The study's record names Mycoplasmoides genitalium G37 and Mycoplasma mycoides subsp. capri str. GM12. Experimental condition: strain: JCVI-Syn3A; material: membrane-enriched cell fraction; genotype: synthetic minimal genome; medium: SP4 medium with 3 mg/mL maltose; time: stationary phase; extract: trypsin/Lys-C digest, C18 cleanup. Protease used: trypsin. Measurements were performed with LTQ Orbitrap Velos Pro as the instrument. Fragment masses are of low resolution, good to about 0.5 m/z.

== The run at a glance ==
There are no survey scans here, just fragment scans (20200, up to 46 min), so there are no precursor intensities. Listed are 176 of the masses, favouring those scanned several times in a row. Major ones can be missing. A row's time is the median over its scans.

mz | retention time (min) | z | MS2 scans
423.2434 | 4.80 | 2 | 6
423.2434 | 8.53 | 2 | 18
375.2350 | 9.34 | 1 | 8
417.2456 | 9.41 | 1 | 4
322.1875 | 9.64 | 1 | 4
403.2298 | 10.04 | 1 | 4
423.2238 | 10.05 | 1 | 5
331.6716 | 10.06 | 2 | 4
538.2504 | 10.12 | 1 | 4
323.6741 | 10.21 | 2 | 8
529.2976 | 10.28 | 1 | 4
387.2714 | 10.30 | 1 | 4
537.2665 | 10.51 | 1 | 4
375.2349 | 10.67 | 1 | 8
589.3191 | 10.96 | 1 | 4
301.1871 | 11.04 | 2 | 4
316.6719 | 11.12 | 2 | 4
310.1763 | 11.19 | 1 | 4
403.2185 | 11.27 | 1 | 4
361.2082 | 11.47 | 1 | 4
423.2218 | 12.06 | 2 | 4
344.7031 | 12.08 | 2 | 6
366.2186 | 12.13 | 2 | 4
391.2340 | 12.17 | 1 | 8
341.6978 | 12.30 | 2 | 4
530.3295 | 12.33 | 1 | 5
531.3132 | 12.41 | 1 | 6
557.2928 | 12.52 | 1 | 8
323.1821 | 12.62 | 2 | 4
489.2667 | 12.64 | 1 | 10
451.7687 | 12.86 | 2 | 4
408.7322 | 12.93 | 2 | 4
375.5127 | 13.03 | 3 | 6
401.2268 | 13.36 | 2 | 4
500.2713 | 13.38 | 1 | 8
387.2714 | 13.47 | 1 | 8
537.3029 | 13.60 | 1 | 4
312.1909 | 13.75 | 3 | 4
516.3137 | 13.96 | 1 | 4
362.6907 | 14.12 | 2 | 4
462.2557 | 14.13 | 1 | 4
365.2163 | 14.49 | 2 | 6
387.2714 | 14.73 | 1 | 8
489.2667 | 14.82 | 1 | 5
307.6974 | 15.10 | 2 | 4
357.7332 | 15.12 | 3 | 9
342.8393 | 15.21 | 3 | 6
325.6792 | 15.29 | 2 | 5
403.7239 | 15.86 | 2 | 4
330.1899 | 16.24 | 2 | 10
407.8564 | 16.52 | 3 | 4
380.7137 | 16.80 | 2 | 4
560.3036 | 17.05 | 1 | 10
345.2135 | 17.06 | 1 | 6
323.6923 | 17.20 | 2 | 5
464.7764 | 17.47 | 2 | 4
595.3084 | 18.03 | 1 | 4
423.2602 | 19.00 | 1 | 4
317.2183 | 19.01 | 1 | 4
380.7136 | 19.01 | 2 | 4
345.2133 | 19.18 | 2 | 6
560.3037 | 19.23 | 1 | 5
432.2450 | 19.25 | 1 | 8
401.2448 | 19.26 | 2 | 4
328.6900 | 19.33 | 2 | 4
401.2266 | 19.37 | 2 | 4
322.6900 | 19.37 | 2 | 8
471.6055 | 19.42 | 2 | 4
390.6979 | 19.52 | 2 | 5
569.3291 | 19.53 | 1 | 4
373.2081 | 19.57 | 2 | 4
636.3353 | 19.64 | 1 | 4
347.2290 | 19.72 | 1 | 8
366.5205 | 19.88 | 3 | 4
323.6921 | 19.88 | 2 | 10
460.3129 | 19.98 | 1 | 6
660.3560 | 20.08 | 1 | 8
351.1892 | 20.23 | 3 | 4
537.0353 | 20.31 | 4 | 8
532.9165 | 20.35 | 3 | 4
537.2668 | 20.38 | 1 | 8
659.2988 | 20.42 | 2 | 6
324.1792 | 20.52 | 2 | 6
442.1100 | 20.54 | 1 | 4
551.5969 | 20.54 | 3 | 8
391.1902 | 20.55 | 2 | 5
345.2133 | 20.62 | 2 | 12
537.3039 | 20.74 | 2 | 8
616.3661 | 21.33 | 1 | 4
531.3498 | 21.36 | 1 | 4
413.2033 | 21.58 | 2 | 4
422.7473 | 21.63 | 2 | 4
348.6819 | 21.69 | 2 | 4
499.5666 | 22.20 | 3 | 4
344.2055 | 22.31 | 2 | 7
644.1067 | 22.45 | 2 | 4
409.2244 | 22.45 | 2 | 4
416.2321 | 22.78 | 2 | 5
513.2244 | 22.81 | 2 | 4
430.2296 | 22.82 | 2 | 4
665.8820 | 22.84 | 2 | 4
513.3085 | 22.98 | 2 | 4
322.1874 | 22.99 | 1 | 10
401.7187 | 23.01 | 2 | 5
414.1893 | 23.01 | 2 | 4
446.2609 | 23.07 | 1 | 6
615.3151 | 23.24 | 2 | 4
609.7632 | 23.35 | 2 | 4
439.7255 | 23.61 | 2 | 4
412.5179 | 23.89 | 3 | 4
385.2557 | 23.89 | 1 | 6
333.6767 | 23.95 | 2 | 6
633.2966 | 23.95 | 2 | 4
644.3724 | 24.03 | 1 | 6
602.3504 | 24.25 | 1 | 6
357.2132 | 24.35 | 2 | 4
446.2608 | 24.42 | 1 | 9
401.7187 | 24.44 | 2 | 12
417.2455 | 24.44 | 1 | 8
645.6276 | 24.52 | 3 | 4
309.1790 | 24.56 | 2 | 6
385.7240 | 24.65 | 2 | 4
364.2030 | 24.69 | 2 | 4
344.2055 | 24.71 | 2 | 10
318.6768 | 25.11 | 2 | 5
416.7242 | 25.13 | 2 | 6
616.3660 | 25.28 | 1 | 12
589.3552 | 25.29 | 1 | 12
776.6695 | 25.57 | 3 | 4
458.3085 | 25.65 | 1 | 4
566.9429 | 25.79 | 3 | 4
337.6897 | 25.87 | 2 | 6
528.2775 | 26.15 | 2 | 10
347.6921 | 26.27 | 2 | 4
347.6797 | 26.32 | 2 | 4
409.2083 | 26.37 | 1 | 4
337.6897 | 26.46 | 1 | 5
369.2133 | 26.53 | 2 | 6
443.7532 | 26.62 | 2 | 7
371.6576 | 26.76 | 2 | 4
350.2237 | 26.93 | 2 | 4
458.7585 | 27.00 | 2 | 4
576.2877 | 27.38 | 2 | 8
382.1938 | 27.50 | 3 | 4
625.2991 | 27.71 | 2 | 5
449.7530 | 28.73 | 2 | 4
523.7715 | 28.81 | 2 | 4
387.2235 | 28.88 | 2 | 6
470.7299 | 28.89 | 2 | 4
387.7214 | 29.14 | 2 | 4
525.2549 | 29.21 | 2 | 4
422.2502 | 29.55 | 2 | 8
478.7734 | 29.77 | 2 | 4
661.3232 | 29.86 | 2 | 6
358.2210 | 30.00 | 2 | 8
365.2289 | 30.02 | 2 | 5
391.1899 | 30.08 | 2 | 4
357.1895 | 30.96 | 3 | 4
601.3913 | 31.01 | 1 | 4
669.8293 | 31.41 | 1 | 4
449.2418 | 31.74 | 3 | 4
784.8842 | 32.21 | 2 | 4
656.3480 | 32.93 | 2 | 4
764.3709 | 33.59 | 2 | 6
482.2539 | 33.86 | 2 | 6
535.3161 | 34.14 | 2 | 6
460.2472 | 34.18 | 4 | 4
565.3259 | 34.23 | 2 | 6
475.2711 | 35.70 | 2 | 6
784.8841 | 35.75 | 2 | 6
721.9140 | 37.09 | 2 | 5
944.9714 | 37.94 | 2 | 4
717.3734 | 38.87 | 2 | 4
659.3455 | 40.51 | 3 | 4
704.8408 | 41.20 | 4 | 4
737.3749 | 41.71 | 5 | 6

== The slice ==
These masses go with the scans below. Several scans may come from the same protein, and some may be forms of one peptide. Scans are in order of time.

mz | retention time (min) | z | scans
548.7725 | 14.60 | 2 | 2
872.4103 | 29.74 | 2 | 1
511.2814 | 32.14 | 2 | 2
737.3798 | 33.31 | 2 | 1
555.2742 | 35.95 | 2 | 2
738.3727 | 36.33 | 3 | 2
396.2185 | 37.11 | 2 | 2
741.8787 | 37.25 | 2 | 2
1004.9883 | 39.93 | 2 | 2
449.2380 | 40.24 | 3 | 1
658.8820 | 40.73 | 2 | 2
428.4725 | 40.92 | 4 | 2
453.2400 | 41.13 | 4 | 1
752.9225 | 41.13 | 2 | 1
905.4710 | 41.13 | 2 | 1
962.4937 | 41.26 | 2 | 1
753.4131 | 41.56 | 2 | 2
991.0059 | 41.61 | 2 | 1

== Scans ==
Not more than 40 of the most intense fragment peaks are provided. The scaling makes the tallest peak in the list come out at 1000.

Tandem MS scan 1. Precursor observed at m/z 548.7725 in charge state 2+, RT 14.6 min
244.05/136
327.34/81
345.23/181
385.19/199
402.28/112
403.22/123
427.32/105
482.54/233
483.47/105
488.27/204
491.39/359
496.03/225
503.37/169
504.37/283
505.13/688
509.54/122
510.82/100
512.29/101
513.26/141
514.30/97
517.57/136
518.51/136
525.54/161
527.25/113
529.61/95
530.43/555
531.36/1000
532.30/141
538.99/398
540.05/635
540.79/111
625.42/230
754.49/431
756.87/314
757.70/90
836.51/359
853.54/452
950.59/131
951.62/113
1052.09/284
Peak annotations: 488.27 [y4], 625.42 [y5], 754.49 [y6], 853.54 [y7], 427.32 [y7++], 491.39 [y8++], 836.51 [b7], 950.59 [b8], 540.05 [prec-H2O++]
Top hit: DQVEHNINK 99%

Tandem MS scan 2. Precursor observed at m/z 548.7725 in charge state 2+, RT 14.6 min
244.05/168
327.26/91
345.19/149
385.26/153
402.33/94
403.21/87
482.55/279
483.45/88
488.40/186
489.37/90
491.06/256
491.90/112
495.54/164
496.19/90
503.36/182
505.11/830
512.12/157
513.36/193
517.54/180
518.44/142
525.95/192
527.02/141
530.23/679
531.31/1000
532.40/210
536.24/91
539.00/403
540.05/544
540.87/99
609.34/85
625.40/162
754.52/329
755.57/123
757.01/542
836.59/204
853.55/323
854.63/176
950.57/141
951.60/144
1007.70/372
The same precursor as scan 1 and at about the same time. The peaks in common include that scan's b8, y4, y5, y6 and y7.
Peak annotations: 488.40 [y4], 625.40 [y5], 754.52 [y6], 853.55 [y7], 244.05 [b2], 609.34 [b5], 950.57 [b8], 836.59 [b7 or y7-NH3], 540.05 [prec-H2O++], 755.57 [y6 13C], 854.63 [y7 13C]
Top hit: DQVEHNINK 99%

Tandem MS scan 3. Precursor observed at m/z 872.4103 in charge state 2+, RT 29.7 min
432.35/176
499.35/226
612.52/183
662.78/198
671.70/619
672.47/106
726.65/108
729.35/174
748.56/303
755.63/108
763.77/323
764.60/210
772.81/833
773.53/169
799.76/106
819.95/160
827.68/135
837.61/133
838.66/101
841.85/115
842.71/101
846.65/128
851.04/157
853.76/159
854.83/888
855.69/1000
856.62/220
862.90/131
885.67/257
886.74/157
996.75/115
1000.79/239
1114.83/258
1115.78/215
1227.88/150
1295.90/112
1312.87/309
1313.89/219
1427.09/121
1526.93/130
Peak annotations: 432.35 [y4], 748.56 [y7], 885.67 [y8], 1000.79 [y9], 1114.83 [y10], 1227.88 [y11], 671.70 [y12++], 772.81 [y14++], 996.75 [b9], 1312.87 [b12], 1526.93 [b14], 799.76 [b15++], 662.78 [y12-H2O++], 612.52 [b6-H2O], 726.65 [b7-H2O], 1295.90 [b12-NH3], 886.74 [y8 13C], 1115.78 [y10 13C], 1313.89 [b12 13C]
Top hit: TVSDNLNDHSNDLTAK 99%

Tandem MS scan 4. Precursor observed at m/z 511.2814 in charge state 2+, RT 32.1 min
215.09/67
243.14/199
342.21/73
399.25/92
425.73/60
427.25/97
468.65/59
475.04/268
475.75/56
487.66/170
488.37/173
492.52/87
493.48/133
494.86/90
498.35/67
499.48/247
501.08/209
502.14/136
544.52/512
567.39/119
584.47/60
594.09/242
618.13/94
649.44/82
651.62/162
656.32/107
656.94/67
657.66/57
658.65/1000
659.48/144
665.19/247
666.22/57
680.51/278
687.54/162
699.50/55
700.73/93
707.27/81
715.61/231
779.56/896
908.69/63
Peak annotations: 567.39 [y4], 680.51 [y5], 779.56 [y6], 908.69 [y7], 243.14 [b2], 342.21 [b3], 584.47 [b5], 215.09 [a2]
Top hit: LEVIEYQK 99%

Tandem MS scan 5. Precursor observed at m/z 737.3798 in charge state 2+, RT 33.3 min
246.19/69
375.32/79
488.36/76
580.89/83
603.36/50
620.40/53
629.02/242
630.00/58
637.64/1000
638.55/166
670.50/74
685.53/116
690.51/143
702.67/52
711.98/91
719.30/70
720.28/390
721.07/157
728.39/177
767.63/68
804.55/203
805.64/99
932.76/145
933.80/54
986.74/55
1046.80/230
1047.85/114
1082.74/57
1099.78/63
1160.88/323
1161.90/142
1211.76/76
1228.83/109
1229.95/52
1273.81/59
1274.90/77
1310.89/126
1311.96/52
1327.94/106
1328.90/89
Peak annotations: 246.19 [y2], 375.32 [y3], 488.36 [y4], 603.36 [y5], 690.51 [y6], 804.55 [y7], 932.76 [y8], 1046.80 [y9], 1160.88 [y10], 580.89 [y10++], 1273.81 [y11], 637.64 [y11++], 670.50 [b6], 986.74 [b9], 1099.78 [b10], 1228.83 [b11], 1327.94 [b12], 767.63 [b7-NH3], 1082.74 [b10-NH3], 1211.76 [b11-NH3], 1310.89 [b12-NH3], 728.39 [prec-H2O++], 805.64 [y7 13C], 933.80 [y8 13C], 1047.85 [y9 13C], 1161.90 [y10 13C], 1229.95 [b11 13C], 1311.96 [b12-NH3 13C], 1328.90 [b12 13C]
Top hit: SILNNQNSDLEVK 99%

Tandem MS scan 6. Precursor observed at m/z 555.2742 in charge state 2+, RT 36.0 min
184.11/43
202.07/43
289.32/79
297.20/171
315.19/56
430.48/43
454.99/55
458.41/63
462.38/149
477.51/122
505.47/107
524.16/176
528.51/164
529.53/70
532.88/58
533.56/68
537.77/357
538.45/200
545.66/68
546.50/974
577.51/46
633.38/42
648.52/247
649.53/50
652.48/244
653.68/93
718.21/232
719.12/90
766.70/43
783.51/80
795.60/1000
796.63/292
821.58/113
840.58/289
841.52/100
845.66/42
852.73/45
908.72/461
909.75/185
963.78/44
Peak annotations: 289.32 [y2], 505.47 [y4], 652.48 [y5], 783.51 [y6], 840.58 [y7], 477.51 [y8++], 458.41 [b5], 821.58 [b8], 430.48 [a5], 577.51 [a6], 546.50 [prec-H2O++], 841.52 [y7 13C]
Top hit: VGIGMFTDNR 99%

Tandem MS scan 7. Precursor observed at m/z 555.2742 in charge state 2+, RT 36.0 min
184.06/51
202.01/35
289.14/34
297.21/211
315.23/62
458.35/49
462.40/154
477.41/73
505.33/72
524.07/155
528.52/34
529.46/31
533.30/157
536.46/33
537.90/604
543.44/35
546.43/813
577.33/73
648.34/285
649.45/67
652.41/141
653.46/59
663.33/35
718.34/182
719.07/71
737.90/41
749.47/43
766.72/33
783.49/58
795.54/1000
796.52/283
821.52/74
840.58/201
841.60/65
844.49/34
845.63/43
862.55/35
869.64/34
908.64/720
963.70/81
Same precursor as scan 6 and at about the same time. The peaks in common include that scan's b5, b8, y2, y4, y5, y6, y7 and y8++.
Peak annotations: 289.14 [y2], 505.33 [y4], 652.41 [y5], 783.49 [y6], 840.58 [y7], 477.41 [y8++], 458.35 [b5], 821.52 [b8], 546.43 [prec-H2O++], 653.46 [y5 13C], 841.60 [y7 13C]
Top hit: VGIGMFTDNR 95%

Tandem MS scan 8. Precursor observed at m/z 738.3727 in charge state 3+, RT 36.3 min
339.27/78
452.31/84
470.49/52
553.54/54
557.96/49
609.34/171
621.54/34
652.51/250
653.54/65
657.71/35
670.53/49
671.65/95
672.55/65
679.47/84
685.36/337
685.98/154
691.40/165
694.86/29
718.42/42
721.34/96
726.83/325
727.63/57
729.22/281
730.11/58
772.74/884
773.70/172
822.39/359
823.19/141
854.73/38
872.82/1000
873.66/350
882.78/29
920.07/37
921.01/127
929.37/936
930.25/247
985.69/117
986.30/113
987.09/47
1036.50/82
Peak annotations: 557.96 [y10++], 671.65 [y12++], 729.22 [y13++], 772.74 [y14++], 872.82 [y16++], 929.37 [y17++], 985.69 [y18++], 1036.50 [y19++], 691.40 [y19+++], 470.49 [b5], 670.53 [b7], 986.30 [b10], 920.07 [y17-H2O++], 339.27 [b4-H2O], 452.31 [b5-H2O], 652.51 [b7-H2O], 653.54 [b7-H2O 13C]
Top hit: AATILTVSDNLNDHSNDLTAK 90%

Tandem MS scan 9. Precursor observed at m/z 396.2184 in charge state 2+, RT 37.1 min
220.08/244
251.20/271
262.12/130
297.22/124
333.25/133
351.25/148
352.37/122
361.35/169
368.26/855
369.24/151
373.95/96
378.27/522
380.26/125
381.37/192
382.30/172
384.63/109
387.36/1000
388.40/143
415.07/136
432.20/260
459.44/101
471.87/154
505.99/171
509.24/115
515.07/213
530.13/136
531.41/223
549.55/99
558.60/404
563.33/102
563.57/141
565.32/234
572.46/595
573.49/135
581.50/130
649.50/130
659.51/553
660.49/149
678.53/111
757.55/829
Peak annotations: 220.08 [y2], 333.25 [y3], 581.50 [y5], 678.53 [y6], 459.44 [b4], 572.46 [b5], 659.51 [b6], 563.33 [y5-H2O], 387.36 [prec-H2O++], 573.49 [b5 13C], 660.49 [b6 13C]
Top hit: LPTFLSN 95%

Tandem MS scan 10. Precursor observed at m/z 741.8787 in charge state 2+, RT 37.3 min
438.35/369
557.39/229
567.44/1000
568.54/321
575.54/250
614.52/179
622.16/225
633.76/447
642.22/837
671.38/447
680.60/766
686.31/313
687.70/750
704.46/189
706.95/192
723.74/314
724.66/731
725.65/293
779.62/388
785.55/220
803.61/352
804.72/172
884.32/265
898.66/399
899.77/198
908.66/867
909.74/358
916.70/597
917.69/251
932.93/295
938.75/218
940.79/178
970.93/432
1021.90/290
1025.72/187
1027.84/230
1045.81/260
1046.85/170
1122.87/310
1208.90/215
Against scan 4, the neutral mass is about 461.19 Da heavier. Shared peaks include that scan's y4, y5, y6 and y7. Moved by the same mass: that scan's b2 to 704.46 (b6 here), b3 to 803.61 (b7 here), b5 to 1045.81 (b9 here).
Peak annotations: 438.35 [y3], 567.44 [y4], 680.60 [y5], 779.62 [y6], 908.66 [y7], 1021.90 [y8], 1122.87 [y9], 642.22 [y10++], 575.54 [b5], 704.46 [b6], 803.61 [b7], 916.70 [b8], 1045.81 [b9], 1208.90 [b10], 557.39 [b5-H2O], 785.55 [b7-H2O], 898.66 [b8-H2O], 568.54 [y4 13C], 804.72 [b7 13C], 899.77 [b8-H2O 13C], 909.74 [y7 13C], 917.69 [b8 13C], 1046.85 [b9 13C]
Top hit: SLC[+57.0215]TLEVIEYQK 99%

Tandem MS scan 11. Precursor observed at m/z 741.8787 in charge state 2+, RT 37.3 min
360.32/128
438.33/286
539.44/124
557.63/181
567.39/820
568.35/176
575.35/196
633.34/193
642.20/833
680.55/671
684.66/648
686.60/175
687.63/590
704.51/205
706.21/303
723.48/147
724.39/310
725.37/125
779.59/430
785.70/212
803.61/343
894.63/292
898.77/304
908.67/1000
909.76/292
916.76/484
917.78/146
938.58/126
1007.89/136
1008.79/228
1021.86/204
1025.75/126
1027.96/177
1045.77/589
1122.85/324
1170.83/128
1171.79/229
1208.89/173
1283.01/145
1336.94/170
Same precursor as scan 10 and at about the same time. The peaks in common include scan 10's y3, y4, y5, y6, y7, y8, y9 and y10++.
Peak annotations: 438.33 [y3], 567.39 [y4], 680.55 [y5], 779.59 [y6], 908.67 [y7], 1021.86 [y8], 1122.85 [y9], 1283.01 [y10], 642.20 [y10++], 575.35 [b5], 704.51 [b6], 803.61 [b7], 916.76 [b8], 1045.77 [b9], 1208.89 [b10], 1336.94 [b11], 557.63 [b5-H2O], 686.60 [b6-H2O], 785.70 [b7-H2O], 568.35 [y4 13C], 909.76 [y7 13C], 917.78 [b8 13C]
Top hit: SLC[+57.0215]TLEVIEYQK 99%

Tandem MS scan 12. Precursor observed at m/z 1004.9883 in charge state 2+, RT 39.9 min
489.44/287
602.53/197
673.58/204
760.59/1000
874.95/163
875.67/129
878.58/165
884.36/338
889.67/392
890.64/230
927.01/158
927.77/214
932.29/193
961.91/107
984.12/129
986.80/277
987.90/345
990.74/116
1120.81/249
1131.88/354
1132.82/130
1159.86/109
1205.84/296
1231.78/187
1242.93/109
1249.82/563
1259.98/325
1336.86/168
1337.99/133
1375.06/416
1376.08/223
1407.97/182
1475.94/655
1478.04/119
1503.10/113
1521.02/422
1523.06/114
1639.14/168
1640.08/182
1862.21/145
Peak annotations: 489.44 [y4], 602.53 [y5], 673.58 [y6], 760.59 [y7], 889.67 [y8], 1131.88 [y10], 1259.98 [y11], 1375.06 [y12], 1475.94 [y13], 1639.14 [y14], 884.36 [y15++], 878.58 [b7], 1120.81 [b9], 1249.82 [b10], 1336.86 [b11], 1407.97 [b12], 1521.02 [b13], 1242.93 [y11-NH3], 990.74 [b8-NH3], 1231.78 [b10-H2O], 1503.10 [b13-H2O], 890.64 [y8 13C], 1132.82 [y10 13C], 1337.99 [b11 13C], 1376.08 [y12 13C], 1640.08 [y14 13C]
Top hit: LEQYTDQELESAIDNIK 99%

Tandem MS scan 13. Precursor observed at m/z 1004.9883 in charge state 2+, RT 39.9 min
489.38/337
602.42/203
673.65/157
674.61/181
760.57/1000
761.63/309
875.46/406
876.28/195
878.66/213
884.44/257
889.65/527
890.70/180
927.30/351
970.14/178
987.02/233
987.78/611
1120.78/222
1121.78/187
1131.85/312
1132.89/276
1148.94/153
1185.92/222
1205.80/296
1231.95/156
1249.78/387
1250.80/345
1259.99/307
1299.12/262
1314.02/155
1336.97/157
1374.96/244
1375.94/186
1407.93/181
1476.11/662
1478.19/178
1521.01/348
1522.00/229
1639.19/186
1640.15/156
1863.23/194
The same precursor as scan 12 and at about the same time. Shared peaks include that scan's y6, y7, y8, y10, y11, y12, y13 and y14.
Peak annotations: 489.38 [y4], 602.42 [y5], 673.65 [y6], 760.57 [y7], 889.65 [y8], 1131.85 [y10], 1259.99 [y11], 1374.96 [y12], 1476.11 [y13], 1639.19 [y14], 878.66 [b7], 1120.78 [b9], 1249.78 [b10], 1336.97 [b11], 1407.93 [b12], 1521.01 [b13], 1863.23 [b16], 1231.95 [b10-H2O], 761.63 [y7 13C], 890.70 [y8 13C], 1121.78 [b9 13C], 1132.89 [y10 13C], 1250.80 [b10 13C], 1375.94 [y12 13C], 1522.00 [b13 13C], 1640.15 [y14 13C]
Top hit: LEQYTDQELESAIDNIK 99%

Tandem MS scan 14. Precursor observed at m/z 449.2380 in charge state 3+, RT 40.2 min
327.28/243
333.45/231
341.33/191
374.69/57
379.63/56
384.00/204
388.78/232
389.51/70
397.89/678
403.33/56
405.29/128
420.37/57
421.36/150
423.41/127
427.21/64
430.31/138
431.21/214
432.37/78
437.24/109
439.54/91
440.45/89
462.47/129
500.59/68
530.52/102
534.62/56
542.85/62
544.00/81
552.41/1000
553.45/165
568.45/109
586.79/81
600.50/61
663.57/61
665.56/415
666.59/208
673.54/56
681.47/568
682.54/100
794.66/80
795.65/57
Peak annotations: 423.41 [y3], 552.41 [y4], 665.56 [y5], 333.45 [y5++], 568.45 [b5], 681.47 [b6], 341.33 [b6++], 794.66 [b7], 397.89 [b7++], 462.47 [b8++], 544.00 [b9++], 553.45 [y4 13C], 666.59 [y5 13C], 682.54 [b6 13C]
Top hit: EHVSDLLEYLK 99%

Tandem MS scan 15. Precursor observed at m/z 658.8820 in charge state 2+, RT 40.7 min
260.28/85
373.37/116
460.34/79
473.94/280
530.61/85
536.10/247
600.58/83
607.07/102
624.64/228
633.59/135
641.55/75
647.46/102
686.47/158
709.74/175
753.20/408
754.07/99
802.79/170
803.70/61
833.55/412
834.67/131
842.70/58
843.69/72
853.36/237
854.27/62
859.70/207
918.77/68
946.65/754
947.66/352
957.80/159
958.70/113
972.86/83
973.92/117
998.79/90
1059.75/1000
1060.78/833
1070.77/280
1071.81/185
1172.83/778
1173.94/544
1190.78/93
Peak annotations: 260.28 [y2], 373.37 [y3], 600.58 [y5], 842.70 [y7], 957.80 [y8], 1070.77 [y9], 536.10 [y9++], 958.70 [y8 13C], 1071.81 [y9 13C]
Top hit: FVLDNQLNLLK 80%

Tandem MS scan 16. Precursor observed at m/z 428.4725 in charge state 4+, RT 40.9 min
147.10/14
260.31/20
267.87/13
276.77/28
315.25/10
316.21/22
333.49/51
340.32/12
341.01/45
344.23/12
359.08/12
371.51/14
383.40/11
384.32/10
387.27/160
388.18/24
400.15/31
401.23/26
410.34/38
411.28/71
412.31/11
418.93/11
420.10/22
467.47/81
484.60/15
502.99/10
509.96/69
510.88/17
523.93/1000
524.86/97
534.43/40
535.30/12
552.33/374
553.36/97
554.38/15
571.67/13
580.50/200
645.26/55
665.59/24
Relative to scan 14, the neutral mass is about 365.17 Da heavier. The peaks in common include that scan's y4, y5 and y5++. Moved by the same mass, divided by the ion's charge: that scan's b6++ to 523.93 (b9++ here), b7++ to 580.50 (b10++ here).
Peak annotations: 552.33 [y4], 276.77 [y4++], 665.59 [y5], 333.49 [y5++], 467.47 [b8++], 523.93 [b9++], 580.50 [b10++], 387.27 [b10+++], 534.43 [y4-H2O], 535.30 [y4-H2O 13C], 553.36 [y4 13C]
Top hit: DHIEHVSDLLEYLK 99%

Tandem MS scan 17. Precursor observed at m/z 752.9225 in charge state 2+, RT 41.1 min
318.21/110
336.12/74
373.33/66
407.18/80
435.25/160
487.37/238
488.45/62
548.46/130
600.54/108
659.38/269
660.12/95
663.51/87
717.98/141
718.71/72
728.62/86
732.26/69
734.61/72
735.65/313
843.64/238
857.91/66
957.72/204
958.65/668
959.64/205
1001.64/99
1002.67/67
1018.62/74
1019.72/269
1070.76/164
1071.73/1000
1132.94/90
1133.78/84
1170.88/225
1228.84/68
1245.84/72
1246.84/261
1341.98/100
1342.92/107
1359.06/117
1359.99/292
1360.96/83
Peak annotations: 373.33 [y3], 487.37 [y4], 600.54 [y5], 728.62 [y6], 957.72 [y8], 1070.76 [y9], 435.25 [b4], 548.46 [b5], 663.51 [b6], 1018.62 [b9], 1245.84 [b11], 318.21 [b3-H2O], 1001.64 [b9-NH3], 1228.84 [b11-NH3], 488.45 [y4 13C], 1002.67 [b9-NH3 13C]
Top hit: STFVLDNQLNLLK 99%

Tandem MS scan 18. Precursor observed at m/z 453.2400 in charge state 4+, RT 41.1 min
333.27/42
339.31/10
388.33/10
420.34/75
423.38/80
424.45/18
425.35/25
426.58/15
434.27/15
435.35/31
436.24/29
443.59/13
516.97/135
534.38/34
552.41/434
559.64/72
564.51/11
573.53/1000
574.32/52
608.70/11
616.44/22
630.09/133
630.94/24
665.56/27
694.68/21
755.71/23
Against scan 16, the neutral mass is about 99.07 Da heavier. The peaks in common include scan 16's y4, y5 and y5++. Shifted by that mass, divided by the ion's charge: scan 16's b8++ to 516.97 (b9++ here), b9++ to 573.53 (b10++ here), b10++ to 630.09 (b11++ here).
Peak annotations: 423.38 [y3], 552.41 [y4], 665.56 [y5], 333.27 [y5++], 516.97 [b9++], 573.53 [b10++], 630.09 [b11++], 694.68 [b12++], 534.38 [y4-H2O], 424.45 [y3 13C]
Top hit: VDHIEHVSDLLEYLK 90%

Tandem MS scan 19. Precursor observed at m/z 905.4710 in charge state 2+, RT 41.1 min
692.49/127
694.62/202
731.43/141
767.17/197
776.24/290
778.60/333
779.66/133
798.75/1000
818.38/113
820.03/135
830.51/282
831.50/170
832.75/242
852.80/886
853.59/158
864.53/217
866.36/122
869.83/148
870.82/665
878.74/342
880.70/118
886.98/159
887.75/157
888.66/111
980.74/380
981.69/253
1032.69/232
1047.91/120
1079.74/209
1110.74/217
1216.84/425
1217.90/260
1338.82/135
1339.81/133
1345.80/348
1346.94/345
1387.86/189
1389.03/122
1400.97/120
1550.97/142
Compared with scan 14, this peptide measures about 464.24 Da heavier. Shifted by that mass, divided by the ion's charge: that scan's b5 to 1032.69 (b9 here), b8++ to 694.62 (b12++ here), b9++ to 776.24 (b13++ here).
Peak annotations: 778.60 [y6], 980.74 [y8], 1079.74 [y9], 1216.84 [y10], 1345.80 [y11], 798.75 [y13++], 731.43 [b6], 830.51 [b7], 1032.69 [b9], 1387.86 [b12], 694.62 [b12++], 1550.97 [b13], 776.24 [b13++], 832.75 [b14++], 779.66 [y6 13C], 831.50 [b7 13C], 981.69 [y8 13C], 1217.90 [y10 13C], 1346.94 [y11 13C], 1389.03 [b12 13C]
Top hit: VDHIEHVSDLLEYLK 99%

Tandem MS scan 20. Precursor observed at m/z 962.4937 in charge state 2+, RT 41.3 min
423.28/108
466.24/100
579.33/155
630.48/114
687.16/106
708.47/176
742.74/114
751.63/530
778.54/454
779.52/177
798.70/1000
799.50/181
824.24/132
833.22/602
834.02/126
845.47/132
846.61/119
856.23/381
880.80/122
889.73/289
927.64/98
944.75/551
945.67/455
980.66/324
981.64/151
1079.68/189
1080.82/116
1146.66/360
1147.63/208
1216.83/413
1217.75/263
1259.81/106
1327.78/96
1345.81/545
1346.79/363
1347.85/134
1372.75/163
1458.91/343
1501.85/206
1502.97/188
Compared with scan 18, the neutral mass is about 114.04 Da heavier. The peaks in common include scan 18's y3. Moved by the same mass, divided by the ion's charge: that scan's b10++ to 630.48 (b11++ here), b11++ to 687.16 (b12++ here), b12++ to 751.63 (b13++ here).
Peak annotations: 423.28 [y3], 778.54 [y6], 980.66 [y8], 1079.68 [y9], 1216.83 [y10], 1345.81 [y11], 1458.91 [y12], 798.70 [y13++], 856.23 [y14++], 466.24 [b4], 579.33 [b5], 708.47 [b6], 845.47 [b7], 944.75 [b8], 1146.66 [b10], 1259.81 [b11], 630.48 [b11++], 1372.75 [b12], 687.16 [b12++], 1501.85 [b13], 751.63 [b13++], 833.22 [b14++], 889.73 [b15++], 1327.78 [y11-H2O], 927.64 [b8-NH3], 779.52 [y6 13C], 981.64 [y8 13C], 1080.82 [y9 13C], 1147.63 [b10 13C], 1217.75 [y10 13C], 1346.79 [y11 13C], 1502.97 [b13 13C]
Top hit: NVDHIEHVSDLLEYLK 99%

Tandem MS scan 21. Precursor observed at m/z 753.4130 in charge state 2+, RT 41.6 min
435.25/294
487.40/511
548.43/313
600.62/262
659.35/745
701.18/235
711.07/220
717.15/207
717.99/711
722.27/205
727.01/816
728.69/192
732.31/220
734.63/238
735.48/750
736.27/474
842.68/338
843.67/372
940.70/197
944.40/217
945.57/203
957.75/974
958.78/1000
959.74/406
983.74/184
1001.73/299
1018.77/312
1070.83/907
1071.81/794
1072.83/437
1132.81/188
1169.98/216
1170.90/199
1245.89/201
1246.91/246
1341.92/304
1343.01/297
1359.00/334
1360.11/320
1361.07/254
Relative to scan 17, the neutral mass is about 0.98 Da heavier. The peaks in common include scan 17's b4, b5, y4, y5 and y6.
Peak annotations: 487.40 [y4], 600.62 [y5], 728.69 [y6], 843.67 [y7], 958.78 [y8], 1071.81 [y9], 435.25 [b4], 548.43 [b5], 1246.91 [b11], 940.70 [y8-H2O], 701.18 [y12-H2O++], 1001.73 [b9-H2O], 1341.92 [b12-H2O], 959.74 [y8 13C], 1072.83 [y9 13C], 1343.01 [b12-H2O 13C]
Top hit: STFVLDN[+0.9840]QLNLLK 80%; STFVLDNQ[+0.9840]LNLLK 20%
Localization is not certain.

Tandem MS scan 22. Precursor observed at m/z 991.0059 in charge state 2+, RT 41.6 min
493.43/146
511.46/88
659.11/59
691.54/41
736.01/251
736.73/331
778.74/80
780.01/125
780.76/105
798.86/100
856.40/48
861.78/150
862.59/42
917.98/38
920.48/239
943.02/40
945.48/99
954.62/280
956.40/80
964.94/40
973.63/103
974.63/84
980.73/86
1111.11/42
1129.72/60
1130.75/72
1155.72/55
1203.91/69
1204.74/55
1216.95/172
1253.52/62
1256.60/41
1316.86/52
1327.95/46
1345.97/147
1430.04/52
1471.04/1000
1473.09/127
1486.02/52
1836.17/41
Relative to scan 20, the neutral mass is about 57.02 Da heavier. Recurring here: scan 20's y6, y8, y10, y11, y13++ and y14++. Shifted by that mass, divided by the ion's charge: that scan's b10 to 1203.91, b11 to 1316.86, b11++ to 659.11, b12 to 1430.04, b13++ to 780.01.
Peak annotations: 778.74 [y6], 980.73 [y8], 1216.95 [y10], 1345.97 [y11], 798.86 [y13++], 856.40 [y14++], 1203.91 [b10], 1316.86 [b11], 659.11 [b11++], 1430.04 [b12], 780.01 [b13++], 861.78 [b14++], 1327.95 [y11-H2O], 973.63 [a8], 1204.74 [b10 13C]
Top hit: [+57.0215]-NVDHIEHVSDLLEYLK 55%; NVDH[+57.0215]IEHVSDLLEYLK 5%; NVD[+57.0215]HIEHVSDLLEYLK 5%
Localization is not certain.

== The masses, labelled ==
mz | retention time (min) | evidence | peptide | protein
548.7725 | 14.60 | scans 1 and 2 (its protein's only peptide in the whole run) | DQVEHNINK | tyrS (rests on one peptide)
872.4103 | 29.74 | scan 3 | TVSDNLNDHSNDLTAK | Uridine phosphorylase (A0AAE2EJ91)
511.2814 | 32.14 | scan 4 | LEVIEYQK | thioredoxin-dependent peroxiredoxin (A0AAE2EJN1)
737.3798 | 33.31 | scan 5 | SILNNQNSDLEVK | dnaN
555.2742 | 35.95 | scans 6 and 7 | VGIGMFTDNR | Probable cytosol aminopeptidase (A0AAE2EHA6)
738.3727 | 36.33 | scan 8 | AATILTVSDNLNDHSNDLTAK | Uridine phosphorylase (A0AAE2EJ91)
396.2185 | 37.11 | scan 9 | LPTFLSN | dnaN
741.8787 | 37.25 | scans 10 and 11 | SLC[+57.0215]TLEVIEYQK | thioredoxin-dependent peroxiredoxin (A0AAE2EJN1)
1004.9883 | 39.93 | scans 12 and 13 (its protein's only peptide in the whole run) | LEQYTDQELESAIDNIK | HAD ATPase, P-type, IC family protein (A0AAE2EHP3) (rests on one peptide)
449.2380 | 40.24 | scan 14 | EHVSDLLEYLK | thioredoxin-dependent peroxiredoxin (A0AAE2EJN1)
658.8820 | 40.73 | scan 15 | FVLDNQLNLLK (uncertain) | thioredoxin-dependent peroxiredoxin (A0AAE2EJN1), if the peptide is right
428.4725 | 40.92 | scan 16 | DHIEHVSDLLEYLK | thioredoxin-dependent peroxiredoxin (A0AAE2EJN1)
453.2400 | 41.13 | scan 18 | VDHIEHVSDLLEYLK | thioredoxin-dependent peroxiredoxin (A0AAE2EJN1)
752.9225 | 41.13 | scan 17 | STFVLDNQLNLLK | thioredoxin-dependent peroxiredoxin (A0AAE2EJN1)
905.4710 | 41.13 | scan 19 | VDHIEHVSDLLEYLK | thioredoxin-dependent peroxiredoxin (A0AAE2EJN1)
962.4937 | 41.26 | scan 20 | NVDHIEHVSDLLEYLK | thioredoxin-dependent peroxiredoxin (A0AAE2EJN1)
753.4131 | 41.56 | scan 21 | STFVLDN[+0.9840]QLNLLK (site uncertain) | thioredoxin-dependent peroxiredoxin (A0AAE2EJN1)
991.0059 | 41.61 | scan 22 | [+57.0215]-NVDHIEHVSDLLEYLK (uncertain) | thioredoxin-dependent peroxiredoxin (A0AAE2EJN1), if the peptide is right

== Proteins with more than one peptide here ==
- Scans 3 and 8: 2 peptides of Uridine phosphorylase (TS59_0916, A0AAE2EJ91, Mycoplasma mycoides). These scans cover residues 177-197 of its 217 residues.
- Scans 4, 10, 11, 14, 16, 17, 18, 19, 20 and 21: 7 peptides of thioredoxin-dependent peroxiredoxin (TS59_0054, A0AAE2EJN1, Mycoplasma mycoides). These scans cover residues 36-47, 115-127 and 131-146 of its 149 residues. Scans 15 and 22 may belong here too.
- Scans 5 and 9: 2 peptides of DNA polymerase III, beta subunit (dnaN, A0AAE2JT59, Mycoplasma mycoides). These scans cover residues 55-67 and 369-375 of its 375 residues.